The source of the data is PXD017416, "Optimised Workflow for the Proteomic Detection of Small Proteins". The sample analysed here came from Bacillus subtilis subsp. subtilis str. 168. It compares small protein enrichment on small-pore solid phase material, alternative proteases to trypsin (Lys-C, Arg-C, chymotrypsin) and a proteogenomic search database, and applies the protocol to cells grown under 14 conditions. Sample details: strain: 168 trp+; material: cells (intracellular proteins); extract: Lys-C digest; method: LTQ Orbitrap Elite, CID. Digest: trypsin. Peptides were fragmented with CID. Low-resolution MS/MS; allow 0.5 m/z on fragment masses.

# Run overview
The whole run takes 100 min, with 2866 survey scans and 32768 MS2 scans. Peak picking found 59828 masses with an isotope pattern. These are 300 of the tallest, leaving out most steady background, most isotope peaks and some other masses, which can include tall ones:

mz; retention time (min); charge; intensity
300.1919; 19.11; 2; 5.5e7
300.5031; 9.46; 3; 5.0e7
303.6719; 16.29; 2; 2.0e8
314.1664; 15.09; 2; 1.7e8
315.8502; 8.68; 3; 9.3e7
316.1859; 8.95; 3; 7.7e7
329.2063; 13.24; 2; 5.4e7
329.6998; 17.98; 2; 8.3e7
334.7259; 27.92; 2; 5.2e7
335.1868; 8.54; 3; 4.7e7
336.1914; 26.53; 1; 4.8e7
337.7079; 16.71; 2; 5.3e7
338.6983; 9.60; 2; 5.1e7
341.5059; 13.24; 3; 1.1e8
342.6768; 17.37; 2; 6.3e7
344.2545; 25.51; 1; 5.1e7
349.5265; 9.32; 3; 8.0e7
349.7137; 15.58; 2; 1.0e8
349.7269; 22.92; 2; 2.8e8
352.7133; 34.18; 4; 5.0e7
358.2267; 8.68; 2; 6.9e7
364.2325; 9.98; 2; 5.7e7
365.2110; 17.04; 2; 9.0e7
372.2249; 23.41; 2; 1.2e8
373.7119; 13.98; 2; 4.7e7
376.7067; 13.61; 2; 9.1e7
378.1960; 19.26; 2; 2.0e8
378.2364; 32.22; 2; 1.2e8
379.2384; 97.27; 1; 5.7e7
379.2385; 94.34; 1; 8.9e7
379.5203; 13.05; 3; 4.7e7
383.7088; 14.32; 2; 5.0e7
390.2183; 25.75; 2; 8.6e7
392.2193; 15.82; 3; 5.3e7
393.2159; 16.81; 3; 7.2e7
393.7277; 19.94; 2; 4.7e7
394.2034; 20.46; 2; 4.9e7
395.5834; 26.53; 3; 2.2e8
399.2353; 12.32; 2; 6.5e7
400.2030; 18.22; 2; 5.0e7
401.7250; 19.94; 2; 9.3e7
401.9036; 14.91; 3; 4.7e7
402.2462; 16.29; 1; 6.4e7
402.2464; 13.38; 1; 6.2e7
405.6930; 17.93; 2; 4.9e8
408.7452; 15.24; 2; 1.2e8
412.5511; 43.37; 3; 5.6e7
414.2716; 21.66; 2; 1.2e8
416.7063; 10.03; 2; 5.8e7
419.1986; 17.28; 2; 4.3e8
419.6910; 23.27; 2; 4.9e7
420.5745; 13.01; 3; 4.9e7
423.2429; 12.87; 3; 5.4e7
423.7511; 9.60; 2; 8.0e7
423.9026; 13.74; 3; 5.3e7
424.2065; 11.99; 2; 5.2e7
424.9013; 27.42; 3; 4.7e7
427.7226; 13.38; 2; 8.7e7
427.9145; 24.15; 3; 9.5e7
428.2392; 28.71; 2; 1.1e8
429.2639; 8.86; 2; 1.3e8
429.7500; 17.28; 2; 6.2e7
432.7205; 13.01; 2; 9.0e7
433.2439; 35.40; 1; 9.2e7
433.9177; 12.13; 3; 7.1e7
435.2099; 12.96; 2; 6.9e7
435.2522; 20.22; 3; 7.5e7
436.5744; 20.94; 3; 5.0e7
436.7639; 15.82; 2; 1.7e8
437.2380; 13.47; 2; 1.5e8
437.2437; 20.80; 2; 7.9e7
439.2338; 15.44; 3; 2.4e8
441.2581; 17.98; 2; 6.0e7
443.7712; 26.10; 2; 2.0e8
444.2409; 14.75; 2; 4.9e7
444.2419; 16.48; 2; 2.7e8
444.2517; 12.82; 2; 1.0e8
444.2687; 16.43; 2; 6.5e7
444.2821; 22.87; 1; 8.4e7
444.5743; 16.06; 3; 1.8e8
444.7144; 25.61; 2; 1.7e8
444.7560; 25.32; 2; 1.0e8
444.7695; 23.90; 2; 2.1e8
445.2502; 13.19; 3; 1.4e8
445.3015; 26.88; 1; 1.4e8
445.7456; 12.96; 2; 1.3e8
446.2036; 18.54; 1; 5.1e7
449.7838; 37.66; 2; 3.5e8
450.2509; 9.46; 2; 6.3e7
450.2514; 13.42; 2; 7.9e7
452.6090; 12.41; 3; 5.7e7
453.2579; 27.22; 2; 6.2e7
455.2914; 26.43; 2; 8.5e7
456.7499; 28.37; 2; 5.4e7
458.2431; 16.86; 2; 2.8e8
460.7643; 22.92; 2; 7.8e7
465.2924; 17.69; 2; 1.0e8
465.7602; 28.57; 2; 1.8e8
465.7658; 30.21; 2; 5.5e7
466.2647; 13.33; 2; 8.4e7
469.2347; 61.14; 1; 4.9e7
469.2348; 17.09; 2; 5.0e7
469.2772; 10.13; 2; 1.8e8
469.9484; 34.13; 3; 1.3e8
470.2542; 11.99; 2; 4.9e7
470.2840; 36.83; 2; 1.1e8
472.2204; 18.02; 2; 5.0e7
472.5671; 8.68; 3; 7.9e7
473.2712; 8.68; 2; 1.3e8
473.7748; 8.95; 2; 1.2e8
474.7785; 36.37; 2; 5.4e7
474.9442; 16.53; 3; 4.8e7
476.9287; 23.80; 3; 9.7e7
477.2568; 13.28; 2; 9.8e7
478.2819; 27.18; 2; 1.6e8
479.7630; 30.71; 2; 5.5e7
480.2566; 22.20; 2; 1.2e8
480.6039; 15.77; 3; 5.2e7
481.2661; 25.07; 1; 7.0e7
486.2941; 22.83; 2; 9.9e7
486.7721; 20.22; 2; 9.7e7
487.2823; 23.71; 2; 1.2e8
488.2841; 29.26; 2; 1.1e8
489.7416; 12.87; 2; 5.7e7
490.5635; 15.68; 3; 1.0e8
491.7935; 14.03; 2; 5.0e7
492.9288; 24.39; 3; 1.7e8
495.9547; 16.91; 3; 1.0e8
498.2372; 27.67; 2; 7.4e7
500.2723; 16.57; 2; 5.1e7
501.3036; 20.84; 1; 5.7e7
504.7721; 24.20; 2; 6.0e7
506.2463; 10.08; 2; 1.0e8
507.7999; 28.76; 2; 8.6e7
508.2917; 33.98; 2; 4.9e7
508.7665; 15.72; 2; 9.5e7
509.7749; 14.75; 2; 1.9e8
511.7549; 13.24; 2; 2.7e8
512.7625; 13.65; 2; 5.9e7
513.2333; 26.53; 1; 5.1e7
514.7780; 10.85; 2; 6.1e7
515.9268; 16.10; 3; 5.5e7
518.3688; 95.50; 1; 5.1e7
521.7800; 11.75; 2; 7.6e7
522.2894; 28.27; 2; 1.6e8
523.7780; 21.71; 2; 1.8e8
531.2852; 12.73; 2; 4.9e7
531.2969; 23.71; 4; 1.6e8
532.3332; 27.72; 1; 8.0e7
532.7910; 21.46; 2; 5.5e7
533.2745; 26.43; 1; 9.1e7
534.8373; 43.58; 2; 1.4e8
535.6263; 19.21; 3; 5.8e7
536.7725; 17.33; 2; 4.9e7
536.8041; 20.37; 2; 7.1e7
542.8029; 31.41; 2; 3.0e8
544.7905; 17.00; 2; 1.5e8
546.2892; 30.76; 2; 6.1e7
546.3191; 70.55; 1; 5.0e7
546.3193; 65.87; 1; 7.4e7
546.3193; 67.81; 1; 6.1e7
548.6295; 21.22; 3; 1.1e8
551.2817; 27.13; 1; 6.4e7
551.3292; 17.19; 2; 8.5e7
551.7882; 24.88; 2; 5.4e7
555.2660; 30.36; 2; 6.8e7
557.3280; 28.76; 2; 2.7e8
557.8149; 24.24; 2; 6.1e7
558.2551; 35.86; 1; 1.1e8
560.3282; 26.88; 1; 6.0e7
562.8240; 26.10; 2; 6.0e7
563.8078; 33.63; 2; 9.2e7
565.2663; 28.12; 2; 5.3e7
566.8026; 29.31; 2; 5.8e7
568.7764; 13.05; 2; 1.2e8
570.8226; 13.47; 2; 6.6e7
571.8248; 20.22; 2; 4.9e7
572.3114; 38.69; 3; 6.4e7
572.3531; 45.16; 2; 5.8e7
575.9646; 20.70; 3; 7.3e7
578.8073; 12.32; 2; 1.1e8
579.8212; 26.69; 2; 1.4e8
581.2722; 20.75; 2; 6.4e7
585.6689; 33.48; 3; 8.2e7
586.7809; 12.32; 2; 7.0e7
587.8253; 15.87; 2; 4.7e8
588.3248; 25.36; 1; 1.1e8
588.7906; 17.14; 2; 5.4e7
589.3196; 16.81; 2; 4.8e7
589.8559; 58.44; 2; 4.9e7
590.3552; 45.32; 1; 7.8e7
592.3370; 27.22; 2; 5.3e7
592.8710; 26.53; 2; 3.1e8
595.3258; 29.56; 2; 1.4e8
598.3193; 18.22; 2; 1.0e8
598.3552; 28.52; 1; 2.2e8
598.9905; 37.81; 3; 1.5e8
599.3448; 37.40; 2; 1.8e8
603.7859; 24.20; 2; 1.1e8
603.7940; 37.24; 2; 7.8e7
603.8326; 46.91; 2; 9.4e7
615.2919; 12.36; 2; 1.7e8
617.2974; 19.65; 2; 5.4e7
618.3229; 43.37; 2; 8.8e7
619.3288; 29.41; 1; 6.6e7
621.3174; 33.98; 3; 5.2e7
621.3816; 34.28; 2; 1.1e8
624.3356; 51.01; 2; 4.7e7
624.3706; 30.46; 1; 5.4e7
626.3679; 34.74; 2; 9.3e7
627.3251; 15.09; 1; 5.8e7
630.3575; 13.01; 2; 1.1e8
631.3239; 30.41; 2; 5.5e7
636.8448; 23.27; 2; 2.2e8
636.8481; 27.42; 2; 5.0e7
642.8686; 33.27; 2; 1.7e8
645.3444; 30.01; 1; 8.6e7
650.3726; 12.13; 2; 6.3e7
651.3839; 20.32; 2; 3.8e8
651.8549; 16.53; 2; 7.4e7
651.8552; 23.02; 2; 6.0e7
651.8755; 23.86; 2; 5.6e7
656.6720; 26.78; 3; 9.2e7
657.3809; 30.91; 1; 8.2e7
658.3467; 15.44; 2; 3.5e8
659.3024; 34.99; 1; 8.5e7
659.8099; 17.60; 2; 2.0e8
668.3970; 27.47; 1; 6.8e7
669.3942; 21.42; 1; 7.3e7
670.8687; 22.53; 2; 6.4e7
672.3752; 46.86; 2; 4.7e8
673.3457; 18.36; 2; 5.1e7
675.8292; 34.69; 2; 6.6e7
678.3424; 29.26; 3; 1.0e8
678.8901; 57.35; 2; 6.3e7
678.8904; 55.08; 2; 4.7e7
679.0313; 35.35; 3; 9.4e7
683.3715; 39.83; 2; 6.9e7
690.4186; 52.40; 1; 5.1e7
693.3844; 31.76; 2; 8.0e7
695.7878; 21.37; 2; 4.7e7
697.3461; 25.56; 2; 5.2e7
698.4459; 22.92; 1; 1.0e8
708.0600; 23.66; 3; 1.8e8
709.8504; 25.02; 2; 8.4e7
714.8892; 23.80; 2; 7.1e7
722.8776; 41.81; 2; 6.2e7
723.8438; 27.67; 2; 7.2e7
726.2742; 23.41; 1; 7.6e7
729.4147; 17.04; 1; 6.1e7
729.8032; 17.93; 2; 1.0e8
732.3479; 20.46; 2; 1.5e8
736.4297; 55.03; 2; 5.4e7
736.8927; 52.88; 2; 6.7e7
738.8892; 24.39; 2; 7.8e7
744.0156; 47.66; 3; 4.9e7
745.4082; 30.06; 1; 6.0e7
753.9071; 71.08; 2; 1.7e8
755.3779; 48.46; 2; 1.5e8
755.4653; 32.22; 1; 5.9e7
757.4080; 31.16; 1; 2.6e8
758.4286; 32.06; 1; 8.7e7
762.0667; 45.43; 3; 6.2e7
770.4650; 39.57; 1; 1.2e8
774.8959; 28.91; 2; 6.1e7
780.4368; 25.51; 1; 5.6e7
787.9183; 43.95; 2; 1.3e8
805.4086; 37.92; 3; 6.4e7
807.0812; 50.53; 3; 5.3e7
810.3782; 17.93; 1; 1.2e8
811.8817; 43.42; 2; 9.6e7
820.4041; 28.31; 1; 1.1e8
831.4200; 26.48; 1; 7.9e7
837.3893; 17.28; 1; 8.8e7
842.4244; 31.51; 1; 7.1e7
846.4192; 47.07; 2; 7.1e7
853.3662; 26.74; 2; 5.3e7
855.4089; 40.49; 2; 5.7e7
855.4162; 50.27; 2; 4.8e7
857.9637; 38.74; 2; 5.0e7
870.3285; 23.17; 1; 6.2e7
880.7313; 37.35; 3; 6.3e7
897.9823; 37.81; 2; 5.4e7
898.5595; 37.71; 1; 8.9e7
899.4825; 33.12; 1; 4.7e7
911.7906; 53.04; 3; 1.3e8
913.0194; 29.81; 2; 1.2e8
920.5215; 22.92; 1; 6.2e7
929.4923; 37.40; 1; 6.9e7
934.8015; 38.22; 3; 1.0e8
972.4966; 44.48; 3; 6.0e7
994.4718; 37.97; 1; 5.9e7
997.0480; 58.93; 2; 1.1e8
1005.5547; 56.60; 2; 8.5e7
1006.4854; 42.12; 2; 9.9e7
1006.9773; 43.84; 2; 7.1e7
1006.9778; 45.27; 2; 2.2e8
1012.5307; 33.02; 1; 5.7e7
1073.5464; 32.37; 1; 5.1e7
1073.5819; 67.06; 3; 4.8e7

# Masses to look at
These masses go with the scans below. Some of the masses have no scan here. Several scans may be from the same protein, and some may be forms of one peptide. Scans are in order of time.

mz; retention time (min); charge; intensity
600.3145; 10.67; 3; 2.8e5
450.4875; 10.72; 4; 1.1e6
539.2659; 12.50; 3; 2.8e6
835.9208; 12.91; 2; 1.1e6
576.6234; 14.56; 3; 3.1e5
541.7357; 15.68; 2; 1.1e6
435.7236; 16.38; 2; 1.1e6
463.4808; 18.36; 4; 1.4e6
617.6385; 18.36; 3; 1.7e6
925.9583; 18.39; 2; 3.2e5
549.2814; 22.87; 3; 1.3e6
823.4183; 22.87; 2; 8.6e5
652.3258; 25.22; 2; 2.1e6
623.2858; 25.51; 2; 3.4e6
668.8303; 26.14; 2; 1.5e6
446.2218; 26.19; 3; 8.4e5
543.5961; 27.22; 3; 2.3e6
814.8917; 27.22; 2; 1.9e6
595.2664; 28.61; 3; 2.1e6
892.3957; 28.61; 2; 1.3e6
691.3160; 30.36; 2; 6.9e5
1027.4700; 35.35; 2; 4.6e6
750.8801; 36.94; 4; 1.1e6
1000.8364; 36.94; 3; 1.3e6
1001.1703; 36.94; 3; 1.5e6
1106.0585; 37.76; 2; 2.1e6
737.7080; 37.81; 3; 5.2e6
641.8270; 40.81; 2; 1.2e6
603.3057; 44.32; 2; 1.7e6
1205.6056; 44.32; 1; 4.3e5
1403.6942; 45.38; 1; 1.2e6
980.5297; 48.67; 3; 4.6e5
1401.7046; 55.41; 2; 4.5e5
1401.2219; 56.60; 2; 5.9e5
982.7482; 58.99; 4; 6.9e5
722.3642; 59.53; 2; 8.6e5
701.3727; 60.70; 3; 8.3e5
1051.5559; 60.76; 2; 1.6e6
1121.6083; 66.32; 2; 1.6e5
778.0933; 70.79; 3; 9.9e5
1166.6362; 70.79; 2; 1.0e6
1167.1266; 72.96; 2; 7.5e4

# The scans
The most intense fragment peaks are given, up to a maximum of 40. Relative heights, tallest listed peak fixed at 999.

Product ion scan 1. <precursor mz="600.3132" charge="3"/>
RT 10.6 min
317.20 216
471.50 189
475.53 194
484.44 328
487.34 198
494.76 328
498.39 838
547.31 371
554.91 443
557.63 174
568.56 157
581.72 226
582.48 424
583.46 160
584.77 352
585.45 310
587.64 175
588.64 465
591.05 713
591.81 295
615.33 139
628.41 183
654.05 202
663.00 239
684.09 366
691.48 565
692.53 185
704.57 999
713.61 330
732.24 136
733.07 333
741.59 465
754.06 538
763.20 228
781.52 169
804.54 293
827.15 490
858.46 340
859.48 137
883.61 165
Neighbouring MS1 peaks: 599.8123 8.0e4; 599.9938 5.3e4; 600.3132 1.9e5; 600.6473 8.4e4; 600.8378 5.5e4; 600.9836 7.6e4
Annotation: 475.53 -> y4 | 691.48 -> y6 +SE | 804.54 -> y7 +I | 471.50 -> y8++ +H | 615.33 -> b5 | 858.46 -> b7 +NE | 498.39 -> b8++ +H | 554.91 -> b9++ +I | 663.00 -> b11++ +SE | 713.61 -> b12++ +T | 763.20 -> b13++ +V | 827.15 -> b14++ +K | 654.05 -> b11-H2O++ | 692.53 -> y6 isotope | 859.48 -> b7 isotope
Top candidate: RTVEENEHISETVKK - near certain

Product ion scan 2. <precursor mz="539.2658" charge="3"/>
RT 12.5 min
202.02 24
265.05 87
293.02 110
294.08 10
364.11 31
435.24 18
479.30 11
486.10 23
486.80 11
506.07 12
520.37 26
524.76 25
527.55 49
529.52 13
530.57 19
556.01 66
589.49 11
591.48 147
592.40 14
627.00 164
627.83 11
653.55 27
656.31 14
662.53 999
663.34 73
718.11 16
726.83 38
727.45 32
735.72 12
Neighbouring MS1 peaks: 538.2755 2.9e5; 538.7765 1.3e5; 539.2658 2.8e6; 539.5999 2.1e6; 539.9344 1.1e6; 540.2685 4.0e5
Annotation: 520.37 -> y9++ | 556.01 -> y10++ +A | 591.48 -> y11++ +A | 627.00 -> y12++ +A | 662.53 -> y13++ +A | 293.02 -> b2 +YE | 364.11 -> b3 +A | 265.05 -> a2
Top candidate: YEAAAANRIGEAHDK - near certain

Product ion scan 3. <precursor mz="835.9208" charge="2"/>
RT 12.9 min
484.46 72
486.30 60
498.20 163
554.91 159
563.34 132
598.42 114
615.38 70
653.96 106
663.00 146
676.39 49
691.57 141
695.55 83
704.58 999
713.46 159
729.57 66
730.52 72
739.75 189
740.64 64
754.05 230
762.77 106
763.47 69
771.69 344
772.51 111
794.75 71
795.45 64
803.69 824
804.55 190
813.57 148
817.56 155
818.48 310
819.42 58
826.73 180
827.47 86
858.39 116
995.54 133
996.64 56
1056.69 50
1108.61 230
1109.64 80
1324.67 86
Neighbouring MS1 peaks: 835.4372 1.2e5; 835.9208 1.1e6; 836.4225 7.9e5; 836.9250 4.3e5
Compared with scan 1, this peptide measures about 128.09 Da lighter. Recurring here: scan 1's b5, b7, b9++, b11++ and b12++. Shifted by that mass: that scan's y6 to 563.34 (y5 here), y7 to 676.39 (y6 here).
Annotation: 563.34 -> y5 | 676.39 -> y6 +I | 813.57 -> y7 +H | 1056.69 -> y9 +NE | 486.30 -> b4 | 615.38 -> b5 +E | 729.57 -> b6 +N | 858.39 -> b7 +E | 995.54 -> b8 +H | 1108.61 -> b9 +I | 554.91 -> b9++ | 1324.67 -> b11 +SE | 663.00 -> b11++ | 713.46 -> b12++ +T | 795.45 -> y7-H2O | 704.58 -> b12-H2O++ | 598.42 -> b5-NH3 or b10++ | 996.64 -> b8 isotope | 1109.64 -> b9 isotope
Top candidate: RTVEENEHISETVK - near certain

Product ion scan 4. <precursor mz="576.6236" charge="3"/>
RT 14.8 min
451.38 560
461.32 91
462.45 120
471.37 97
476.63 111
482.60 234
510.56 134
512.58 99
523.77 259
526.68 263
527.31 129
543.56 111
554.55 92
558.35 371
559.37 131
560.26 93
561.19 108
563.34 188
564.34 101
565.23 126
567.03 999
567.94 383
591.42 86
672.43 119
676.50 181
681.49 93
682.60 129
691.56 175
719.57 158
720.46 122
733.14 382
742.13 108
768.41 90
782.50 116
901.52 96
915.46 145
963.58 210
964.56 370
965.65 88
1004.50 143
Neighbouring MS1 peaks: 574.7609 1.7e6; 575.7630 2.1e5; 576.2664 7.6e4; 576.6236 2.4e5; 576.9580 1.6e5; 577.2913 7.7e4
Annotation: 563.34 -> y5 | 676.50 -> y6 +I | 672.43 -> b5 | 915.46 -> b7 +NE | 691.56 -> b11++ | 742.13 -> b12++ +T | 768.41 -> b6-H2O | 733.14 -> b12-H2O++
Top candidate: RTVE[Carbamidomethyl]ENEHISETVK - toss-up; RTVEE[Carbamidomethyl]NEHISETVK - long shot
Same sequence; the site is what is uncertain.

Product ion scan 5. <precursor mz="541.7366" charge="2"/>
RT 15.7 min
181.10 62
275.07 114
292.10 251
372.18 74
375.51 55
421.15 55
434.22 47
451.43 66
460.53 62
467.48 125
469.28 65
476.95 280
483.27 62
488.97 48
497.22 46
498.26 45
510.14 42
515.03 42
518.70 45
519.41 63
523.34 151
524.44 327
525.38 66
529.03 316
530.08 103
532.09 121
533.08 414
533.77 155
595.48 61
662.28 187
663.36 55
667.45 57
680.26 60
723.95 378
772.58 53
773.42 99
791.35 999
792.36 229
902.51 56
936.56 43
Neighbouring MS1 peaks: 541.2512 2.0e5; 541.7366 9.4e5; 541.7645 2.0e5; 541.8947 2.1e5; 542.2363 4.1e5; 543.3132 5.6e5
Annotation: 434.22 -> y4 | 662.28 -> y6 +DL | 791.35 -> y7 +E | 292.10 -> b2 +YQ | 421.15 -> b3 +E | 773.42 -> y7-H2O | 902.51 -> y8-NH3 | 275.07 -> b2-NH3 | 533.08 -> precursor-H2O++ | 663.36 -> y6 isotope | 792.36 -> y7 isotope
Top candidate: YQEDLDDGK - near certain

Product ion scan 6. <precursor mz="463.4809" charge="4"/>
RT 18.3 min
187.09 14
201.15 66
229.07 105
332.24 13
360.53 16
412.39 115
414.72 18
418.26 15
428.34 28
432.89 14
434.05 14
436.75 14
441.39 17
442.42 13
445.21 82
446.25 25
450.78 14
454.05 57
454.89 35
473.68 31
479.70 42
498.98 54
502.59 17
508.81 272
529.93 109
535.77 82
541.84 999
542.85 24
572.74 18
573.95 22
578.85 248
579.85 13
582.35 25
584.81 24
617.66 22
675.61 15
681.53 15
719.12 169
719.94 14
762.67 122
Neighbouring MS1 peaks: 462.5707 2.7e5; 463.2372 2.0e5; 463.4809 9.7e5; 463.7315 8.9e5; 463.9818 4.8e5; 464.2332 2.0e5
Annotation: 498.98 -> y8++ | 412.39 -> y10+++ +TH | 719.12 -> y12++ +SD | 479.70 -> y12+++ | 762.67 -> y13++ +S | 508.81 -> y13+++ | 541.84 -> y14+++ +V | 584.81 -> y15+++ +E | 229.07 -> b2 +VE | 428.34 -> b8++ | 535.77 -> y14-H2O+++ | 578.85 -> y15-H2O+++ | 201.15 -> a2
Top candidate: VEVSSDTHPFYTGRQK - very likely

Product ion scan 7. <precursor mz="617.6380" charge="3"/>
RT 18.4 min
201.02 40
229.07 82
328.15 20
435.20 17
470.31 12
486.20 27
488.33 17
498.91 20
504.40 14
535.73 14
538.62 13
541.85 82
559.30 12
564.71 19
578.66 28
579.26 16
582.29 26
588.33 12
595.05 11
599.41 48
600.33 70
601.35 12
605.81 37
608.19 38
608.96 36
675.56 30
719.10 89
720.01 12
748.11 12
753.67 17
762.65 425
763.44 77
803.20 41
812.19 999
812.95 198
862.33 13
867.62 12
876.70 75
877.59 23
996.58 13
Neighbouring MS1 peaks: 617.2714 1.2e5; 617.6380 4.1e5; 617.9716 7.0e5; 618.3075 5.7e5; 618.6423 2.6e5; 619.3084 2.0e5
The same neutral mass as scan 6, at another charge and at about the same time. Shared peaks include that scan's b2, y8++, y12++ and y13++.
Annotation: 498.91 -> y8++ | 675.56 -> y11++ +DTH | 719.10 -> y12++ +S | 762.65 -> y13++ +S | 812.19 -> y14++ +V | 876.70 -> y15++ +E | 229.07 -> b2 +VE | 328.15 -> b3 +V | 201.02 -> a2
Top candidate: VEVSSDTHPFYTGRQK - very likely

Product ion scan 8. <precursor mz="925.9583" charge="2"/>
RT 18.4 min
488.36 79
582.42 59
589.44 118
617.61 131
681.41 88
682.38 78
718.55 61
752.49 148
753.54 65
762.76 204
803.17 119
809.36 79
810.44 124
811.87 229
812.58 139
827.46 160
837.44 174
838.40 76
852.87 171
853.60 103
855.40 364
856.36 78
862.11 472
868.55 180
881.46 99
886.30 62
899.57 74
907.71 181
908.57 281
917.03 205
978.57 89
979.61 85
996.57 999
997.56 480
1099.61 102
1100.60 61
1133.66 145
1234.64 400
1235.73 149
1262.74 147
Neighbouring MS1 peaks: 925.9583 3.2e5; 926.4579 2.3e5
Annotation: 488.36 -> y4 | 589.44 -> y5 +T | 752.49 -> y6 +Y | 899.57 -> y7 +F | 996.57 -> y8 +P | 1133.66 -> y9 +H | 1234.64 -> y10 +T | 762.76 -> y13++ +SSD | 718.55 -> b7 | 855.40 -> b8 +H | 1099.61 -> b10 +PF | 1262.74 -> b11 +Y | 881.46 -> y7-H2O | 978.57 -> y8-H2O | 803.17 -> y14-H2O++ | 837.44 -> b8-H2O | 827.46 -> a8 | 917.03 -> precursor-H2O++ | 753.54 -> y6 isotope | 838.40 -> b8-H2O isotope | 856.36 -> b8 isotope | 997.56 -> y8 isotope | 1100.60 -> b10 isotope | 1235.73 -> y10 isotope
Top candidate: VEVSSDTHPFYTGRQK - near certain

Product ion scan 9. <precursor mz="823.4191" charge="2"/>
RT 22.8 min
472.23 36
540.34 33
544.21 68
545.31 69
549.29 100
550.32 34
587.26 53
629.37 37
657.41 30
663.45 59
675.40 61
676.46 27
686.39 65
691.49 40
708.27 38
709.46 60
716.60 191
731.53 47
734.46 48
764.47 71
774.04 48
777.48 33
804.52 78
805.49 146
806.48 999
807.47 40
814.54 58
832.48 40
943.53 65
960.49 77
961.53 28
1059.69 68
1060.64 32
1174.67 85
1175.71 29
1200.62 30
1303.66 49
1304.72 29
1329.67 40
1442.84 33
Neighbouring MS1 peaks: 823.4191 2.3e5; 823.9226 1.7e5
Annotation: 545.31 -> y5 | 731.53 -> y7 +GE | 832.48 -> y8 +T | 960.49 -> y9 +Q | 1059.69 -> y10 +V | 1174.67 -> y11 +D | 1303.66 -> y12 +E | 716.60 -> y13++ +K | 774.04 -> y14++ +D | 472.23 -> b4 | 587.26 -> b5 +D | 686.39 -> b6 +V | 1200.62 -> b11 | 1329.67 -> b12 +E | 1442.84 -> b13 +I | 657.41 -> y6-NH3 | 943.53 -> y9-NH3 | 961.53 -> y9 isotope | 1060.64 -> y10 isotope | 1175.71 -> y11 isotope | 1304.72 -> y12 isotope
Top candidate: VDKEDVQTGEVEIGK - near certain

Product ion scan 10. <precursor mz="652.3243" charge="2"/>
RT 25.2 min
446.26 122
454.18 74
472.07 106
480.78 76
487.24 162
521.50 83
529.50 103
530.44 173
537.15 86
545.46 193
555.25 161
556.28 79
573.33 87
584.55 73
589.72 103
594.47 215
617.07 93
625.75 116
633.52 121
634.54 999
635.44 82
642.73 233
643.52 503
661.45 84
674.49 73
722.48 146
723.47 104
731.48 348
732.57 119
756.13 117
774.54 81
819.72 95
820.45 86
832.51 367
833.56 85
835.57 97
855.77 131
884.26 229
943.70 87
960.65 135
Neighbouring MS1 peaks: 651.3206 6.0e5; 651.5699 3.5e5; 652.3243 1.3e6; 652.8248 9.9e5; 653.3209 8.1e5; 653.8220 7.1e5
Compared with scan 9, this peptide measures about 342.19 Da lighter. Recurring here: scan 9's y5, y7, y8 and y9.
Annotation: 446.26 -> y4 | 545.46 -> y5 +V | 674.49 -> y6 +E | 731.48 -> y7 +G | 832.51 -> y8 +T | 960.65 -> y9 +Q | 480.78 -> y9++ | 530.44 -> y10++ +V | 573.33 -> b5 | 454.18 -> b4-H2O | 555.25 -> b5-H2O | 643.52 -> precursor-H2O++ | 732.57 -> y7 isotope | 833.56 -> y8 isotope
Top candidate: EDVQTGEVEIGK - near certain

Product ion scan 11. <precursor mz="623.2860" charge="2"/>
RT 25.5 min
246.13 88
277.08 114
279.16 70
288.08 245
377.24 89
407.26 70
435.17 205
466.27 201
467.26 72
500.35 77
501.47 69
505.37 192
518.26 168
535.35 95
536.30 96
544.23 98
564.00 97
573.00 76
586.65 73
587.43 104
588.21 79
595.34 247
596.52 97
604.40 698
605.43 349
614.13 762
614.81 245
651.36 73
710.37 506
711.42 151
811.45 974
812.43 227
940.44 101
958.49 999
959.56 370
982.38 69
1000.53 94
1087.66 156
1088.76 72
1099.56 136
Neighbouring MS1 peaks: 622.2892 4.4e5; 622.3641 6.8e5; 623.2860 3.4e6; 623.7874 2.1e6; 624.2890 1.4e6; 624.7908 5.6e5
Annotation: 246.13 -> y2 +VK | 466.27 -> y4 +GY | 595.34 -> y5 +E | 710.37 -> y6 +D | 811.45 -> y7 +T | 958.49 -> y8 +F | 1087.66 -> y9 +E | 544.23 -> y9++ | 573.00 -> y10++ +G | 288.08 -> b3 +TGE | 435.17 -> b4 +F | 536.30 -> b5 +T | 651.36 -> b6 +D | 1000.53 -> b9 +EGY | 1099.56 -> b10 +V | 940.44 -> y8-H2O | 535.35 -> y9-H2O++ | 564.00 -> y10-H2O++ | 518.26 -> b5-H2O | 982.38 -> b9-H2O | 407.26 -> a4 | 614.13 -> precursor-H2O++ | 467.26 -> y4 isotope | 596.52 -> y5 isotope | 711.42 -> y6 isotope | 812.43 -> y7 isotope | 959.56 -> y8 isotope | 1088.76 -> y9 isotope
Top candidate: TGEFTDEGYVK - near certain

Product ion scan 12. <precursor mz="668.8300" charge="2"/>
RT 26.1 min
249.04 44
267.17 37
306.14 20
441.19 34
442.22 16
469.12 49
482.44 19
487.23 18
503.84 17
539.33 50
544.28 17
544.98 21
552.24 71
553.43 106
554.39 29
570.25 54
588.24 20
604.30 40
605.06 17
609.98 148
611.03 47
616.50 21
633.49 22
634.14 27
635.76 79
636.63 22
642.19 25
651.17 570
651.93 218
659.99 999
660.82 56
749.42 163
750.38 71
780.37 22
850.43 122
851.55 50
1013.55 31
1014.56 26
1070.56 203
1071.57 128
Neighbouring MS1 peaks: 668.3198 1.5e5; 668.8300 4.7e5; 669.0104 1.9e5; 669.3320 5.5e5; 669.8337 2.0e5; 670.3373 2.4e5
Annotation: 539.33 -> y5 | 749.42 -> y7 +PI | 850.43 -> y8 +T | 1013.55 -> y9 +Y | 1070.56 -> y10 +G | 604.30 -> y11++ +H | 267.17 -> b2 +EH | 487.23 -> b4 +GY | 588.24 -> b5 +T | 249.04 -> b2-H2O | 306.14 -> b3-H2O | 469.12 -> b4-H2O | 570.25 -> b5-H2O | 780.37 -> b7-H2O | 659.99 -> precursor-H2O++ | 750.38 -> y7 isotope | 851.55 -> y8 isotope | 1071.57 -> y10 isotope
Top candidate: EHGYTPISFGTK - near certain

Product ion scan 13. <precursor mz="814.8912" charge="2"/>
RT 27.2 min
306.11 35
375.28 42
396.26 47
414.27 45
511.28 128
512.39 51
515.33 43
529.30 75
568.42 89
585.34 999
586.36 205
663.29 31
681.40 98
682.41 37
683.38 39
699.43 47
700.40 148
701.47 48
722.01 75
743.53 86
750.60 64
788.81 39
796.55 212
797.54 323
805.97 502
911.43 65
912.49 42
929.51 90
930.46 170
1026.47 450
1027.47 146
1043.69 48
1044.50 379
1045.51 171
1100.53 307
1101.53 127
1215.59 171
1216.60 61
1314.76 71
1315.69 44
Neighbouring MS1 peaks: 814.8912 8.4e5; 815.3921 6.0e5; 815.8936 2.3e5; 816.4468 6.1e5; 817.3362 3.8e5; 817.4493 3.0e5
Annotation: 375.28 -> y3 +NNK | 585.34 -> y5 +PL | 700.40 -> y6 +D | 930.46 -> y8 +DD | 1043.69 -> y9 +L | 1100.53 -> y10 +G | 1215.59 -> y11 +D | 1314.76 -> y12 +V | 722.01 -> y13++ +K | 750.60 -> y14++ +G | 414.27 -> b4 | 529.30 -> b5 +D | 586.36 -> b6 +G | 699.43 -> b7 +L | 929.51 -> b9 +DD | 1044.50 -> b10 +D | 683.38 -> y6-NH3 | 396.26 -> b4-H2O | 511.28 -> b5-H2O | 681.40 -> b7-H2O | 796.55 -> b8-H2O | 911.43 -> b9-H2O | 568.42 -> y5-NH3 or b6-H2O | 1026.47 -> b10-H2O or y9-NH3 | 805.97 -> precursor-H2O++ | 701.47 -> y6 isotope | 1045.51 -> b10 isotope | 1101.53 -> y10 isotope | 1216.60 -> y11 isotope | 1315.69 -> y12 isotope
Top candidate: EGKVDGLDDDPLNNK - near certain

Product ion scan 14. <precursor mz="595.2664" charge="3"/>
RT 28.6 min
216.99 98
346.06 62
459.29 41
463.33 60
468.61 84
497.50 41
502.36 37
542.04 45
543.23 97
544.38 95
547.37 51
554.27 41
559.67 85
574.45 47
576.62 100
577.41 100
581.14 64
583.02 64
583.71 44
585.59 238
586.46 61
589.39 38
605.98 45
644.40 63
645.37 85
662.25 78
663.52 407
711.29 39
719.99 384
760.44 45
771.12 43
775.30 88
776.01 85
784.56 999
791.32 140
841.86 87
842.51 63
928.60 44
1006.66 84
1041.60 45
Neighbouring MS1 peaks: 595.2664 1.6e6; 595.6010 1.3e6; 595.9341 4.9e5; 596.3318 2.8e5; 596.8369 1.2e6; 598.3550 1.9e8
Annotation: 547.37 -> y5 | 662.25 -> y6 +D | 791.32 -> y7 +E | 542.04 -> y9++ +YQ | 605.98 -> y10++ +K | 663.52 -> y11++ +D | 719.99 -> y12++ +I | 784.56 -> y13++ +E | 841.86 -> y14++ +D | 216.99 -> b2 +TD | 346.06 -> b3 +E | 459.29 -> b4 +I | 497.50 -> b8++ | 645.37 -> y6-NH3 | 775.30 -> y13-H2O++ | 589.39 -> precursor-H2O+++
Top candidate: TDEIDKYQEDLDDGK - near certain

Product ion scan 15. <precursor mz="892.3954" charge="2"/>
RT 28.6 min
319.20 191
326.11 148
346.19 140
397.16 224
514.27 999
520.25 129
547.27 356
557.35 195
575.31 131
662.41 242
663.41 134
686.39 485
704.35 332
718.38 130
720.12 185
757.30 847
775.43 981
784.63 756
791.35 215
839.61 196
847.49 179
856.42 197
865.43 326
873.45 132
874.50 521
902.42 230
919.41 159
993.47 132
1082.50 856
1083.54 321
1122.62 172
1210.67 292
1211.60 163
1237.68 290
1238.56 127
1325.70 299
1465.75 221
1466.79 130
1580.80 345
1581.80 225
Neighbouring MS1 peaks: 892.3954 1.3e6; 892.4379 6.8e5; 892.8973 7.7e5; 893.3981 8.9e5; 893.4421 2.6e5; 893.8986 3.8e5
Same neutral mass as scan 14, in a different charge state and at about the same time. The peaks in common include that scan's b3, y5, y6, y7, y12++ and y13++.
Annotation: 319.20 -> y3 +DGK | 547.27 -> y5 +LD | 662.41 -> y6 +D | 791.35 -> y7 +E | 919.41 -> y8 +Q | 1082.50 -> y9 +Y | 1210.67 -> y10 +K | 1325.70 -> y11 +D | 720.12 -> y12++ +I | 784.63 -> y13++ +E | 346.19 -> b3 +TDE | 865.43 -> b7 | 993.47 -> b8 +Q | 1122.62 -> b9 +E | 1237.68 -> b10 +D | 1465.75 -> b12 +LD | 1580.80 -> b13 +D | 902.42 -> y8-NH3 | 557.35 -> b5-NH3 | 847.49 -> b7-H2O | 663.41 -> y6 isotope | 1083.54 -> y9 isotope | 1211.60 -> y10 isotope | 1238.56 -> b10 isotope | 1466.79 -> b12 isotope | 1581.80 -> b13 isotope
Top candidate: TDEIDKYQEDLDDGK - near certain

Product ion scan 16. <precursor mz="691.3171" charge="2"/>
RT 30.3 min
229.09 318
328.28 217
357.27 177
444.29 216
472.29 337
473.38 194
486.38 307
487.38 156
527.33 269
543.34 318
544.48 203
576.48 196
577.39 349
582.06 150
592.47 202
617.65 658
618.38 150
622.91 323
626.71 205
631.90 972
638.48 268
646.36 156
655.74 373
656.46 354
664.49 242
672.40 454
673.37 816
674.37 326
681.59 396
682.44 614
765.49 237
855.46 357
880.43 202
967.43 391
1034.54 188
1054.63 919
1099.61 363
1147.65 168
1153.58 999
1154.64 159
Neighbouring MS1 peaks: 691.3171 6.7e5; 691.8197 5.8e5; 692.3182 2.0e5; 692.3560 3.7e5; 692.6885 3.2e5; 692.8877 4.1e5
Against scan 7, the neutral mass is about 469.27 Da lighter. Recurring here: scan 7's b2 and b3. Shifted by that mass, divided by the ion's charge: that scan's y14++ to 577.39 (y10++ here).
Annotation: 527.33 -> y4 | 664.49 -> y5 +H | 765.49 -> y6 +T | 880.43 -> y7 +D | 967.43 -> y8 +S | 1054.63 -> y9 +S | 1153.58 -> y10 +V | 577.39 -> y10++ | 229.09 -> b2 +VE | 328.28 -> b3 +V | 855.46 -> b8 | 1099.61 -> b10 +PF | 631.90 -> b11++ +Y | 646.36 -> y5-H2O | 682.44 -> precursor-H2O++ | 1154.64 -> y10 isotope
Top candidate: VEVSSDTHPFYT - near certain

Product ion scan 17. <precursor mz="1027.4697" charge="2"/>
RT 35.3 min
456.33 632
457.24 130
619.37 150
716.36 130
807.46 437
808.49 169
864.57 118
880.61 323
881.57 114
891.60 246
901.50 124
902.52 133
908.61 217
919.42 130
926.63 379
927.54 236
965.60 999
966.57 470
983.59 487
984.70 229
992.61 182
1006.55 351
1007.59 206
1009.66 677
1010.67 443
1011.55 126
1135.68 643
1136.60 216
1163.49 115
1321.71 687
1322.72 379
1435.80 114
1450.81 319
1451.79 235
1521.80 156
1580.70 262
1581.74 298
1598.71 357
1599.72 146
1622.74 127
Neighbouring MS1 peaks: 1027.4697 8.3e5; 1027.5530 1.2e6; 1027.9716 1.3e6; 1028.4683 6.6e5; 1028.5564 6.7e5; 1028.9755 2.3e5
Annotation: 456.33 -> y4 | 619.37 -> y5 +Y | 891.60 -> y8 +GNT | 1006.55 -> y9 +D | 1135.68 -> y10 +E | 1321.71 -> y11 +W | 1450.81 -> y12 +E | 1521.80 -> y13 +A | 1622.74 -> y14 +T | 919.42 -> b8 | 1163.49 -> b10 +ED | 1598.71 -> b14 | 716.36 -> b7-NH3 | 901.50 -> b8-H2O | 902.52 -> b8-NH3 | 1580.70 -> b14-H2O | 1581.74 -> b14-NH3 | 457.24 -> y4 isotope | 1007.59 -> y9 isotope | 1136.60 -> y10 isotope | 1322.72 -> y11 isotope | 1451.79 -> y12 isotope | 1599.72 -> b14 isotope
Top candidate: TSNETAEWEDGNTYPVIK - near certain

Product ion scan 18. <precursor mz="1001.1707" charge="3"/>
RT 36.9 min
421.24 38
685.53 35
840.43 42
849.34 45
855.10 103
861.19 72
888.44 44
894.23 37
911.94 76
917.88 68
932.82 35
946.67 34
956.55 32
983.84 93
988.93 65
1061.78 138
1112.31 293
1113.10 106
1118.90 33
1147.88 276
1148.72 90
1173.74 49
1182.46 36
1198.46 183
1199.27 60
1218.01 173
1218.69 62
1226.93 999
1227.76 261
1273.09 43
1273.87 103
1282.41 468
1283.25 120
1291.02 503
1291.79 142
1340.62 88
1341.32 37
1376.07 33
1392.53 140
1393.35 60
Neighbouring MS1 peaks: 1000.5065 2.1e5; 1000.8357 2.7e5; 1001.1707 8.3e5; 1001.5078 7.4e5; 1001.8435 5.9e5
Annotation: 840.43 -> y15++ | 1061.78 -> y19++ | 1112.31 -> y20++ +T | 1147.88 -> y21++ +A | 1198.46 -> y22++ +T | 1226.93 -> y23++ +G | 1291.02 -> y24++ +Q | 1340.62 -> y25++ +V | 894.23 -> y25+++ | 1376.07 -> y26++ +A | 917.88 -> y26+++ | 421.24 -> b4 | 1392.53 -> b26++ | 1282.41 -> y24-H2O++
Top candidate: YSAVQGTATEENATAIQREAVQ[Deamidated]HIVDAK - long shot; YSAVQGTATEENATAIQ[Deamidated]REAVQHIVDAK - long shot; YSAVQGTATEEN[Deamidated]ATAIQREAVQHIVDAK - long shot
Same sequence; the site is what is uncertain.

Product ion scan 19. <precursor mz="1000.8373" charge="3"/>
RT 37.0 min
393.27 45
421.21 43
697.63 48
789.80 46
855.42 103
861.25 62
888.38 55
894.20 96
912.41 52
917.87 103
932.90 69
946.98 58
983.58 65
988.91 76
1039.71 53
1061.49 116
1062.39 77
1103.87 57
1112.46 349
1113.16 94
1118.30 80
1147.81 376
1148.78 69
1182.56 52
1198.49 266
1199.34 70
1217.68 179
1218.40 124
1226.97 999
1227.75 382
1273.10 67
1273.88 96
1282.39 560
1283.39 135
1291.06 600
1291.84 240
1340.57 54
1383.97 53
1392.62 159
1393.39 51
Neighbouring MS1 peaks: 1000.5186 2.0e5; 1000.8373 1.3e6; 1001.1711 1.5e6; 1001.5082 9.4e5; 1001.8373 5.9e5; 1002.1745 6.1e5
Annotation: 697.63 -> y12++ | 789.80 -> y14++ +AI | 932.90 -> y17++ +NAT | 1061.49 -> y19++ +EE | 1112.46 -> y20++ +T | 1147.81 -> y21++ +A | 1198.49 -> y22++ +T | 1226.97 -> y23++ +G | 1291.06 -> y24++ +Q | 1340.57 -> y25++ +V | 894.20 -> y25+++ | 917.87 -> y26+++ +A | 421.21 -> b4 | 1392.62 -> b26++ | 1217.68 -> y23-H2O++ | 393.27 -> a4
Top candidate: YSAVQGTATEENATAIQREAVQHIVDAK - very likely

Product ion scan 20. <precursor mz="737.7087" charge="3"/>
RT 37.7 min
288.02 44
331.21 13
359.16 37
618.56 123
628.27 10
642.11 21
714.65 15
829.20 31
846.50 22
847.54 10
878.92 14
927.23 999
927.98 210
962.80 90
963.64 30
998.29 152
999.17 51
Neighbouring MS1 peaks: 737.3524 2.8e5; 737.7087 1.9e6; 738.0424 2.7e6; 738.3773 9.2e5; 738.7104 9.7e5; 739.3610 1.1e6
Annotation: 829.20 -> y14++ | 927.23 -> y16++ +PV | 618.56 -> y16+++ | 962.80 -> y17++ +A | 642.11 -> y17+++ | 998.29 -> y18++ +A | 288.02 -> b3 +TDA | 359.16 -> b4 +A
Top candidate: TDAAPVNDSEEIRVPIVEEK - very likely

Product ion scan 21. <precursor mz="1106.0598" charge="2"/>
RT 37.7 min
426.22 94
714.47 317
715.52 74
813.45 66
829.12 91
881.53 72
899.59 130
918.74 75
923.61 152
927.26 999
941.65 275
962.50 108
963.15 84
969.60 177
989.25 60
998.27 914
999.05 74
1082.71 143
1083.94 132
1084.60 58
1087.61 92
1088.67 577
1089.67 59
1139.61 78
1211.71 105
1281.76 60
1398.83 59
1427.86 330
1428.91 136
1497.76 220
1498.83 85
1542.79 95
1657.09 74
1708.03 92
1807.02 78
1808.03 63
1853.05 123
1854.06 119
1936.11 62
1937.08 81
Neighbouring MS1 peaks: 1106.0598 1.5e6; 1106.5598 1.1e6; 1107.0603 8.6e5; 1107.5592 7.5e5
The same neutral mass as scan 20, in a different charge state and at about the same time. Shared peaks include that scan's y14++, y16++, y17++ and y18++.
Annotation: 714.47 -> y6 | 813.45 -> y7 +V | 969.60 -> y8 +R | 1082.71 -> y9 +I | 1211.71 -> y10 +E | 1427.86 -> y12 +SE | 1542.79 -> y13 +D | 1657.09 -> y14 +N | 829.12 -> y14++ | 1853.05 -> y16 +PV | 927.26 -> y16++ | 962.50 -> y17++ +A | 998.27 -> y18++ +A | 1398.83 -> b13 | 1497.76 -> b14 +V | 1708.03 -> b16 +PI | 1807.02 -> b17 +V | 1936.11 -> b18 +E | 989.25 -> y18-H2O++ | 715.52 -> y6 isotope | 1428.91 -> y12 isotope | 1498.83 -> b14 isotope | 1808.03 -> b17 isotope | 1854.06 -> y16 isotope | 1937.08 -> b18 isotope
Top candidate: TDAAPVNDSEEIRVPIVEEK - near certain

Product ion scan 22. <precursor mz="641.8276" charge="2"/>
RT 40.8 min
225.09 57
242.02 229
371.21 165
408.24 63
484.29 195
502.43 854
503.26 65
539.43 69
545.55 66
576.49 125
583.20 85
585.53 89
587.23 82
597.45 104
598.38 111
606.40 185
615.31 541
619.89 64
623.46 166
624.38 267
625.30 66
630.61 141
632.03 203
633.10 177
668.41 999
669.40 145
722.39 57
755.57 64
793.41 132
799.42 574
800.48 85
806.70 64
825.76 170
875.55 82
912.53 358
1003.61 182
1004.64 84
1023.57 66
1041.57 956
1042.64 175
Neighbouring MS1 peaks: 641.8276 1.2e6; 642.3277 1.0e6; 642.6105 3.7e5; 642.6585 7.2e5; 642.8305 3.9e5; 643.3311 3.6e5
Annotation: 408.24 -> y3 +FNK | 668.41 -> y5 +PY | 799.42 -> y6 +M | 912.53 -> y7 +L | 1041.57 -> y8 +E | 585.53 -> y9++ +Q | 371.21 -> b3 +LQE | 484.29 -> b4 +L | 615.31 -> b5 +M | 875.55 -> b7 +PY | 1023.57 -> y8-H2O | 576.49 -> y9-H2O++ | 225.09 -> b2-NH3 | 598.38 -> b5-NH3 | 669.40 -> y5 isotope | 800.48 -> y6 isotope | 1042.64 -> y8 isotope
Top candidate: LQELMPYFNK - near certain

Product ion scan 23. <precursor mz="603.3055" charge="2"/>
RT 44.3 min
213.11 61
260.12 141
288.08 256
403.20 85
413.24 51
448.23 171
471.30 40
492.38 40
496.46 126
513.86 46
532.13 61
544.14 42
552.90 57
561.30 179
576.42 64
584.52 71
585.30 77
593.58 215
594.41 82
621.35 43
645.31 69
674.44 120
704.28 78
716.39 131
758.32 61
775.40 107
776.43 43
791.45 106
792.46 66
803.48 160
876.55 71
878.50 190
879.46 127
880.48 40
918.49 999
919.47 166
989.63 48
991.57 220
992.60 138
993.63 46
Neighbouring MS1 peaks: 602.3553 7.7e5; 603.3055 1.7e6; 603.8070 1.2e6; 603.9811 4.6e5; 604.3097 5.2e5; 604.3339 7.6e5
Annotation: 448.23 -> y4 | 561.30 -> y5 +I | 674.44 -> y6 +L | 803.48 -> y7 +E | 918.49 -> y8 +D | 552.90 -> y9++ +W | 288.08 -> b2 +TW | 403.20 -> b3 +D | 532.13 -> b4 +E | 645.31 -> b5 +L | 758.32 -> b6 +I | 260.12 -> a2 | 919.47 -> y8 isotope
Top candidate: TWDELIDVSK - near certain

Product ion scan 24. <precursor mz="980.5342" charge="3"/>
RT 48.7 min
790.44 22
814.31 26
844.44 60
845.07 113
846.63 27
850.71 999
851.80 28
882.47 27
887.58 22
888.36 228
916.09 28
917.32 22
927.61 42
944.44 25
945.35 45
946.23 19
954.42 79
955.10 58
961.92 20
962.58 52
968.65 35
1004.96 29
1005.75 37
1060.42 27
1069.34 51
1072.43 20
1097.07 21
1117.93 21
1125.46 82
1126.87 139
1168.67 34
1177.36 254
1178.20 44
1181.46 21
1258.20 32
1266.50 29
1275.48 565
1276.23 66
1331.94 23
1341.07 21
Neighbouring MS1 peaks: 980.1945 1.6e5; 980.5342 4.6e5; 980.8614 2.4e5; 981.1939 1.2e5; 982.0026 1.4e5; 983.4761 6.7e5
Annotation: -
Top candidate: unidentified

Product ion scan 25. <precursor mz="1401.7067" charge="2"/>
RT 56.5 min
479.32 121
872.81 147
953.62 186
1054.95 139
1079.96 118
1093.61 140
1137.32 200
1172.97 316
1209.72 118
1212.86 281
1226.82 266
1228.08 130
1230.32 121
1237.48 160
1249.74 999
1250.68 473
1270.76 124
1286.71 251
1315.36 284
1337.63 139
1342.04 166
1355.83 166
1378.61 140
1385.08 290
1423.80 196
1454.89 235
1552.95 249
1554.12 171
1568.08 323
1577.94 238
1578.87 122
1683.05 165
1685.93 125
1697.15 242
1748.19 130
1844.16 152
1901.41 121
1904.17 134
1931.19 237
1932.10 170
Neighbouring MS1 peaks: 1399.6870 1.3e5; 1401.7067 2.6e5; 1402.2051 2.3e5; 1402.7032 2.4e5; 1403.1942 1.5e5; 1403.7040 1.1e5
Annotation: 1226.82 -> y12 | 1355.83 -> y13 +E | 1454.89 -> y14 +V | 1568.08 -> y15 +I | 1697.15 -> y16 +E | 1844.16 -> y17 +F | 1931.19 -> y18 +S | 1237.48 -> y23++ | 1904.17 -> b17 | 1209.72 -> y12-NH3 | 1172.97 -> y22++ or b22++ | 1932.10 -> y18 isotope
Top candidate: SLEEGQEVSFEIVEGNRGPQASNVVK - very likely

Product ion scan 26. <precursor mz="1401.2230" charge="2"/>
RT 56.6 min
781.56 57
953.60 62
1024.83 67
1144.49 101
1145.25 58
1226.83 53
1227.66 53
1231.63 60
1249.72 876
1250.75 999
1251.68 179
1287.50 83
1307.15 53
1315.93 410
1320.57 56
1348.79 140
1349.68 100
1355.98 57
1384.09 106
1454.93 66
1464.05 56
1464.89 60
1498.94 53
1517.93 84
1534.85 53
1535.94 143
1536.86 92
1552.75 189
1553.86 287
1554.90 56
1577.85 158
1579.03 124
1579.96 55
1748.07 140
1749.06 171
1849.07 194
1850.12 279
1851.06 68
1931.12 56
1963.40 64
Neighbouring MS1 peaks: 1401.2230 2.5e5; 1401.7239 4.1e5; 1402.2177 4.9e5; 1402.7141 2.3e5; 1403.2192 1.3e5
Annotation: 781.56 -> y6 | 1024.83 -> y9 +AGD | 1249.72 -> y11 +PQ | 1348.79 -> y12 +V | 1577.85 -> y14 +ND | 1748.07 -> y16 +GL | 1144.49 -> y21++ | 1552.75 -> b16 | 1231.63 -> y11-H2O | 1534.85 -> b16-H2O | 1535.94 -> b16-NH3 | 1849.07 -> y17 or b19 | 1349.68 -> y12 isotope | 1536.86 -> b16-NH3 isotope | 1579.03 -> y14 isotope | 1749.06 -> y16 isotope
Top candidate: TAGPSTPVEITGLNDVPQAGDQFLVFK - very likely

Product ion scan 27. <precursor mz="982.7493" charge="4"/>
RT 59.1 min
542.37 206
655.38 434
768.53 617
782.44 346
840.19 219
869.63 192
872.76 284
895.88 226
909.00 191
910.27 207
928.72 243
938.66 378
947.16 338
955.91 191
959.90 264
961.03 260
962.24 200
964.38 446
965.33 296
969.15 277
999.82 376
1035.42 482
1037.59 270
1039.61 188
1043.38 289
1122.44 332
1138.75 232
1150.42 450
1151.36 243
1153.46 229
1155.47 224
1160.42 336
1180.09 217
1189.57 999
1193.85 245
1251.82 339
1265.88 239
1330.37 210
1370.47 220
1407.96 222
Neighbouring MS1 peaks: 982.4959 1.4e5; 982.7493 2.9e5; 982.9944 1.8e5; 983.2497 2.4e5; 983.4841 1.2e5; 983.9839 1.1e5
Annotation: 782.44 -> y7 | 955.91 -> y19++ | 1153.46 -> b10 | 840.19 -> b14++ | 1189.57 -> b33+++ | 1330.37 -> y25-H2O++ | 1265.88 -> b22++ or y24-H2O++
Top candidate: ENASRYGFDIPEIWIEPGRSLVGDAGTTLYTVGSQK picked at isotope +1 - very likely; KLLDGSETAGFTFQIGANATQNINVTIGNM[Oxidation]DATTLGVK picked at isotope +1 - long shot
The fragments do not clearly separate these candidates.

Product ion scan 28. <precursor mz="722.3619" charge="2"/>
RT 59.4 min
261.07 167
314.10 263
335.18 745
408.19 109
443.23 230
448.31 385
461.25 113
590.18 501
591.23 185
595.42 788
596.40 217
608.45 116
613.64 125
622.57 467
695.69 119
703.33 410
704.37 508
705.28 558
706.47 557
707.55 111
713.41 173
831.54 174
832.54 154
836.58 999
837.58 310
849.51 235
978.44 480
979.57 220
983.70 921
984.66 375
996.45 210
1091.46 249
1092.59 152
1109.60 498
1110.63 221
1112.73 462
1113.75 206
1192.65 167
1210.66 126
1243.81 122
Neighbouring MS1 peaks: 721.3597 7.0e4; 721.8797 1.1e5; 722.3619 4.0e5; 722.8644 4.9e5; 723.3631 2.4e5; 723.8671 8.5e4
Annotation: 335.18 -> y3 +TSK | 448.31 -> y4 +L | 595.42 -> y5 +F | 836.58 -> y7 +LQ | 983.70 -> y8 +F | 1112.73 -> y9 +E | 1243.81 -> y10 +M | 622.57 -> y10++ | 461.25 -> b4 | 608.45 -> b5 +F | 849.51 -> b7 +LQ | 996.45 -> b8 +F | 1109.60 -> b9 +L | 1210.66 -> b10 +T | 314.10 -> b3-H2O | 443.23 -> b4-H2O | 590.18 -> b5-H2O | 703.33 -> b6-H2O | 831.54 -> b7-H2O | 978.44 -> b8-H2O | 1091.46 -> b9-H2O | 1192.65 -> b10-H2O | 713.41 -> precursor-H2O++ | 591.23 -> b5-H2O isotope | 596.40 -> y5 isotope | 837.58 -> y7 isotope | 984.66 -> y8 isotope | 1110.63 -> b9 isotope | 1113.75 -> y9 isotope
Top candidate: EAMEFLQFLTSK - near certain

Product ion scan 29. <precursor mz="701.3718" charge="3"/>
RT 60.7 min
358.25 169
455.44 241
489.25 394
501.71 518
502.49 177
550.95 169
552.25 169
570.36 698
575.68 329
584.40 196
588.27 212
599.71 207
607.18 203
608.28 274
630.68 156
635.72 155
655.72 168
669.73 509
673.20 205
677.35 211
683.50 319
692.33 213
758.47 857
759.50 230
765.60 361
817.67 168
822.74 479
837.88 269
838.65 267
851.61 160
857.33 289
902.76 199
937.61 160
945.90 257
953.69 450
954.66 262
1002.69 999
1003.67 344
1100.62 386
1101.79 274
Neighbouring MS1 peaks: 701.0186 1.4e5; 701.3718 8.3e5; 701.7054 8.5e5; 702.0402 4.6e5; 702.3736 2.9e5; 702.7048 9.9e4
Annotation: 758.47 -> y7 | 1002.69 -> y9 +PF | 501.71 -> y9++ | 575.68 -> y10++ +F | 669.73 -> y12++ +GM | 945.90 -> y17++ | 765.60 -> b7 | 822.74 -> b8 +G | 953.69 -> b9 +M | 1100.62 -> b10 +F | 550.95 -> b10++ | 599.71 -> b11++ +P | 673.20 -> b12++ +F | 759.50 -> y7 isotope | 954.66 -> b9 isotope | 1003.67 -> y9 isotope | 1101.79 -> b10 isotope
Top candidate: LVEPVNLGMFPFPEISGQK - very likely

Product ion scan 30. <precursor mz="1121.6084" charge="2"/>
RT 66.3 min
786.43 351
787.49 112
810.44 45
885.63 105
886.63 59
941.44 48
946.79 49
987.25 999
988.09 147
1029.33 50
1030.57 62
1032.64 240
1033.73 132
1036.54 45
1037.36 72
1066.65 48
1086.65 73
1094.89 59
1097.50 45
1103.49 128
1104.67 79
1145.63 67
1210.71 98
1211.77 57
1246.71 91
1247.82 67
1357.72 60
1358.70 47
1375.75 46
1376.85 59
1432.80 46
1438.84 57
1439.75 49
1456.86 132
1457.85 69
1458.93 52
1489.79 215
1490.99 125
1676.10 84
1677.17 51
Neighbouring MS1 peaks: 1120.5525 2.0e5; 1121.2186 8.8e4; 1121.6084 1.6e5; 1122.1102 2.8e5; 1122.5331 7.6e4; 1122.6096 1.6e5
Annotation: 786.43 -> y8 | 885.63 -> y9 +V | 1032.64 -> y10 +F | 1145.63 -> y11 +I | 1246.71 -> y12 +T | 1375.75 -> y13 +E | 1432.80 -> y14 +G | 1489.79 -> y15 +G | 1676.10 -> y16 +W | 987.25 -> y19++ +PEA | 1036.54 -> y20++ +V | 810.44 -> b8 | 1097.50 -> b11 +GET | 1210.71 -> b12 +I | 1456.86 -> b14 +FV | 1438.84 -> b14-H2O | 787.49 -> y8 isotope | 886.63 -> y9 isotope | 1033.73 -> y10 isotope | 1211.77 -> b12 isotope | 1247.82 -> y12 isotope | 1439.75 -> b14-H2O isotope | 1457.85 -> b14 isotope | 1677.17 -> y16 isotope
Top candidate: GLVPEAWGGETIFVPLSALTGK - near certain

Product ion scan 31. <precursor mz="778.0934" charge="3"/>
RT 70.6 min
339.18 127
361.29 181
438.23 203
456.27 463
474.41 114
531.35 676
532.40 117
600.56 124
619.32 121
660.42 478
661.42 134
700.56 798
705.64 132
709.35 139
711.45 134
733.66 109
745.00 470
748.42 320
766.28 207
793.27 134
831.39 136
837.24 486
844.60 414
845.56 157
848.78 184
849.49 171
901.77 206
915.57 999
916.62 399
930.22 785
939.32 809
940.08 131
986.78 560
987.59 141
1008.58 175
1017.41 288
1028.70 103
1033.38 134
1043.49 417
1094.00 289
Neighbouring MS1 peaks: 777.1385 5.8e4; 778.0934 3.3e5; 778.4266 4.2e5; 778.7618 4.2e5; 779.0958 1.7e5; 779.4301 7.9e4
Annotation: 361.29 -> y3 +LTK | 474.41 -> y4 +L | 531.35 -> y5 +G | 660.42 -> y6 +E | 844.60 -> y8 +AI | 915.57 -> y9 +A | 1028.70 -> y10 +I | 793.27 -> y15++ | 939.32 -> y17++ +YE | 1017.41 -> y19++ +GV | 456.27 -> b5 | 619.32 -> b6 +Y | 748.42 -> b7 +E | 849.49 -> b8 +T | 709.35 -> b13++ | 745.00 -> b14++ +A | 837.24 -> b16++ +AI | 901.77 -> b17++ +E | 930.22 -> b18++ +G | 986.78 -> b19++ +L | 1043.49 -> b20++ +L | 1094.00 -> b21++ +T | 733.66 -> y14-H2O++ | 339.18 -> b4-H2O | 438.23 -> b5-H2O | 831.39 -> b8-H2O | 700.56 -> b13-H2O++ | 532.40 -> y5 isotope | 661.42 -> y6 isotope | 845.56 -> y8 isotope | 916.62 -> y9 isotope
Top candidate: SIVGVYETPQETIAAIEGLLTK - near certain

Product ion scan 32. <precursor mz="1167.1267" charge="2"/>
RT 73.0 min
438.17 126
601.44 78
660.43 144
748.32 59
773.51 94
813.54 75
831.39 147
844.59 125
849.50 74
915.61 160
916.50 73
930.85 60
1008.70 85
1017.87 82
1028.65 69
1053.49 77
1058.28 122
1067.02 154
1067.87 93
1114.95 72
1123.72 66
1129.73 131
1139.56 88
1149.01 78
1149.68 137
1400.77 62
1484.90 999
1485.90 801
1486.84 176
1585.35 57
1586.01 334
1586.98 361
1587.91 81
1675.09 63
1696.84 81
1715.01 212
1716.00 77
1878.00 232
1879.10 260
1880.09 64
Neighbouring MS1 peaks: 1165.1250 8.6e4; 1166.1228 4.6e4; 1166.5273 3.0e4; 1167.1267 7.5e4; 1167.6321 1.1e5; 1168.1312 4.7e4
Relative to scan 31, this peptide measures about 0.98 Da heavier. The peaks in common include scan 31's b7, b8, y6, y8, y9, y10 and y19++.
Annotation: 660.43 -> y6 | 773.51 -> y7 +I | 844.59 -> y8 +A | 915.61 -> y9 +A | 1028.65 -> y10 +I | 1129.73 -> y11 +T | 1484.90 -> y14 +PQ[Deamidated]E | 1586.01 -> y15 +T | 1715.01 -> y16 +E | 1878.00 -> y17 +Y | 1017.87 -> y19++ +GV | 1067.02 -> y20++ +V | 1123.72 -> y21++ +I | 748.32 -> b7 | 849.50 -> b8 +T | 1008.70 -> y19-H2O++ | 1058.28 -> y20-H2O++ | 438.17 -> b5-H2O | 601.44 -> b6-H2O | 831.39 -> b8-H2O | 1400.77 -> b13-H2O | 916.50 -> y9 isotope | 1485.90 -> y14 isotope | 1586.98 -> y15 isotope | 1716.00 -> y16 isotope | 1879.10 -> y17 isotope
Top candidate: SIVGVYETPQ[Deamidated]ETIAAIEGLLTK - very likely

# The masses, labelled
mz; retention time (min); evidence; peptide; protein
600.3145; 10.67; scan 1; RTVEENEHISETVKK; ysnF
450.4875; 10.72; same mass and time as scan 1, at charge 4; RTVEENEHISETVKK; ysnF
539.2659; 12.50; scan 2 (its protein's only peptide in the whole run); YEAAAANRIGEAHDK; lysA (rests on one peptide)
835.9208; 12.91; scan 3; RTVEENEHISETVK; ysnF
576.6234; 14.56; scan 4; RTVE[Carbamidomethyl]ENEHISETVK (only a guess); ysnF, if the peptide is right
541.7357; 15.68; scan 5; YQEDLDDGK; ysnF
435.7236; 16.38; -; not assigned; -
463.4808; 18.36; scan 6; VEVSSDTHPFYTGRQK; rpmE2
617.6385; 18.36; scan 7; VEVSSDTHPFYTGRQK; rpmE2
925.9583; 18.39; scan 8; VEVSSDTHPFYTGRQK; rpmE2
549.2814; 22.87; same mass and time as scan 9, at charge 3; VDKEDVQTGEVEIGK; ysnF
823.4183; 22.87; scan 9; VDKEDVQTGEVEIGK; ysnF
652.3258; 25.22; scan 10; EDVQTGEVEIGK; ysnF
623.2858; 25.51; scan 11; TGEFTDEGYVK; yurO
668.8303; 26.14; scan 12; EHGYTPISFGTK; yurO
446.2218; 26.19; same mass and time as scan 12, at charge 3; EHGYTPISFGTK; yurO
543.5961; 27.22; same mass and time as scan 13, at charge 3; EGKVDGLDDDPLNNK; ysnF
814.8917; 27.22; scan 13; EGKVDGLDDDPLNNK; ysnF
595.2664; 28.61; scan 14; TDEIDKYQEDLDDGK; ysnF
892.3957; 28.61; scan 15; TDEIDKYQEDLDDGK; ysnF
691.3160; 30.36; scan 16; VEVSSDTHPFYT; rpmE2
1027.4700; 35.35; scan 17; TSNETAEWEDGNTYPVIK; rpmE2
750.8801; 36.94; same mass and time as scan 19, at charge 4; YSAVQGTATEENATAIQREAVQHIVDAK; yurO
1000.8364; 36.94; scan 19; YSAVQGTATEENATAIQREAVQHIVDAK; yurO
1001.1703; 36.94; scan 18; YSAVQGTATEENATAIQREAVQ[Deamidated]HIVDAK (only a guess); yurO, if the peptide is right
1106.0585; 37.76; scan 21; TDAAPVNDSEEIRVPIVEEK; ysnF
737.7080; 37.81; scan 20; TDAAPVNDSEEIRVPIVEEK; ysnF
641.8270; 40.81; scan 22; LQELMPYFNK; yurO
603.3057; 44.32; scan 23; TWDELIDVSK; yurO
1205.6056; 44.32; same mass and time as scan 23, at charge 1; TWDELIDVSK; yurO
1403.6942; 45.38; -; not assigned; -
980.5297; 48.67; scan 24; not assigned; -
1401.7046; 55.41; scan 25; SLEEGQEVSFEIVEGNRGPQASNVVK; cspD
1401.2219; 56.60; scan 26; TAGPSTPVEITGLNDVPQAGDQFLVFK; infB
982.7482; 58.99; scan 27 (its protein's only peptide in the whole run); ENASRYGFDIPEIWIEPGRSLVGDAGTTLYTVGSQK picked at isotope +1; lysA (rests on one peptide)
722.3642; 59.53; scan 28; EAMEFLQFLTSK; yurO
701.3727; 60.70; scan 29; LVEPVNLGMFPFPEISGQK; yurO
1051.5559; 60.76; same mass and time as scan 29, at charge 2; LVEPVNLGMFPFPEISGQK; yurO
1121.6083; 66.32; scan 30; GLVPEAWGGETIFVPLSALTGK; infB
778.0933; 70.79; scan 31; SIVGVYETPQETIAAIEGLLTK; ysnF
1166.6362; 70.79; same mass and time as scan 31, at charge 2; SIVGVYETPQETIAAIEGLLTK; ysnF
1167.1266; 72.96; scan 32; SIVGVYETPQ[Deamidated]ETIAAIEGLLTK; ysnF

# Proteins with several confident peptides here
- Scans 1, 3, 5, 9, 10, 13, 14, 15, 20, 21, 31 and 32: 9 peptides of Stress response protein YsnF (ysnF, P94560). These scans cover residues 3-24, 92-106, 156-170, 200-219, 237-251 and 259-273 of its 273 residues. Scan 4 may belong here too.
- Scans 2 and 27: 2 peptides of Diaminopimelate decarboxylase (lysA, P23630). These scans cover residues 275-310 and 338-352 of its 439 residues.
- Scans 6, 7, 8, 16 and 17: 3 peptides of Large ribosomal subunit protein bL31B (rpmE2, O34967). These scans cover residues 30-63 of its 82 residues.
- Scans 11, 12, 19, 22, 23, 28 and 29: 7 peptides of Uncharacterized ABC transporter extracellular-binding protein YurO (yurO, O32156). These scans cover residues 169-178, 182-193, 223-233, 238-247, 278-296, 320-331 and 344-371 of its 422 residues. Scan 18 may belong here too.
- Scans 26 and 30: 2 peptides of Translation initiation factor IF-2 (infB, P17889). These scans cover residues 346-367 and 447-473 of its 716 residues.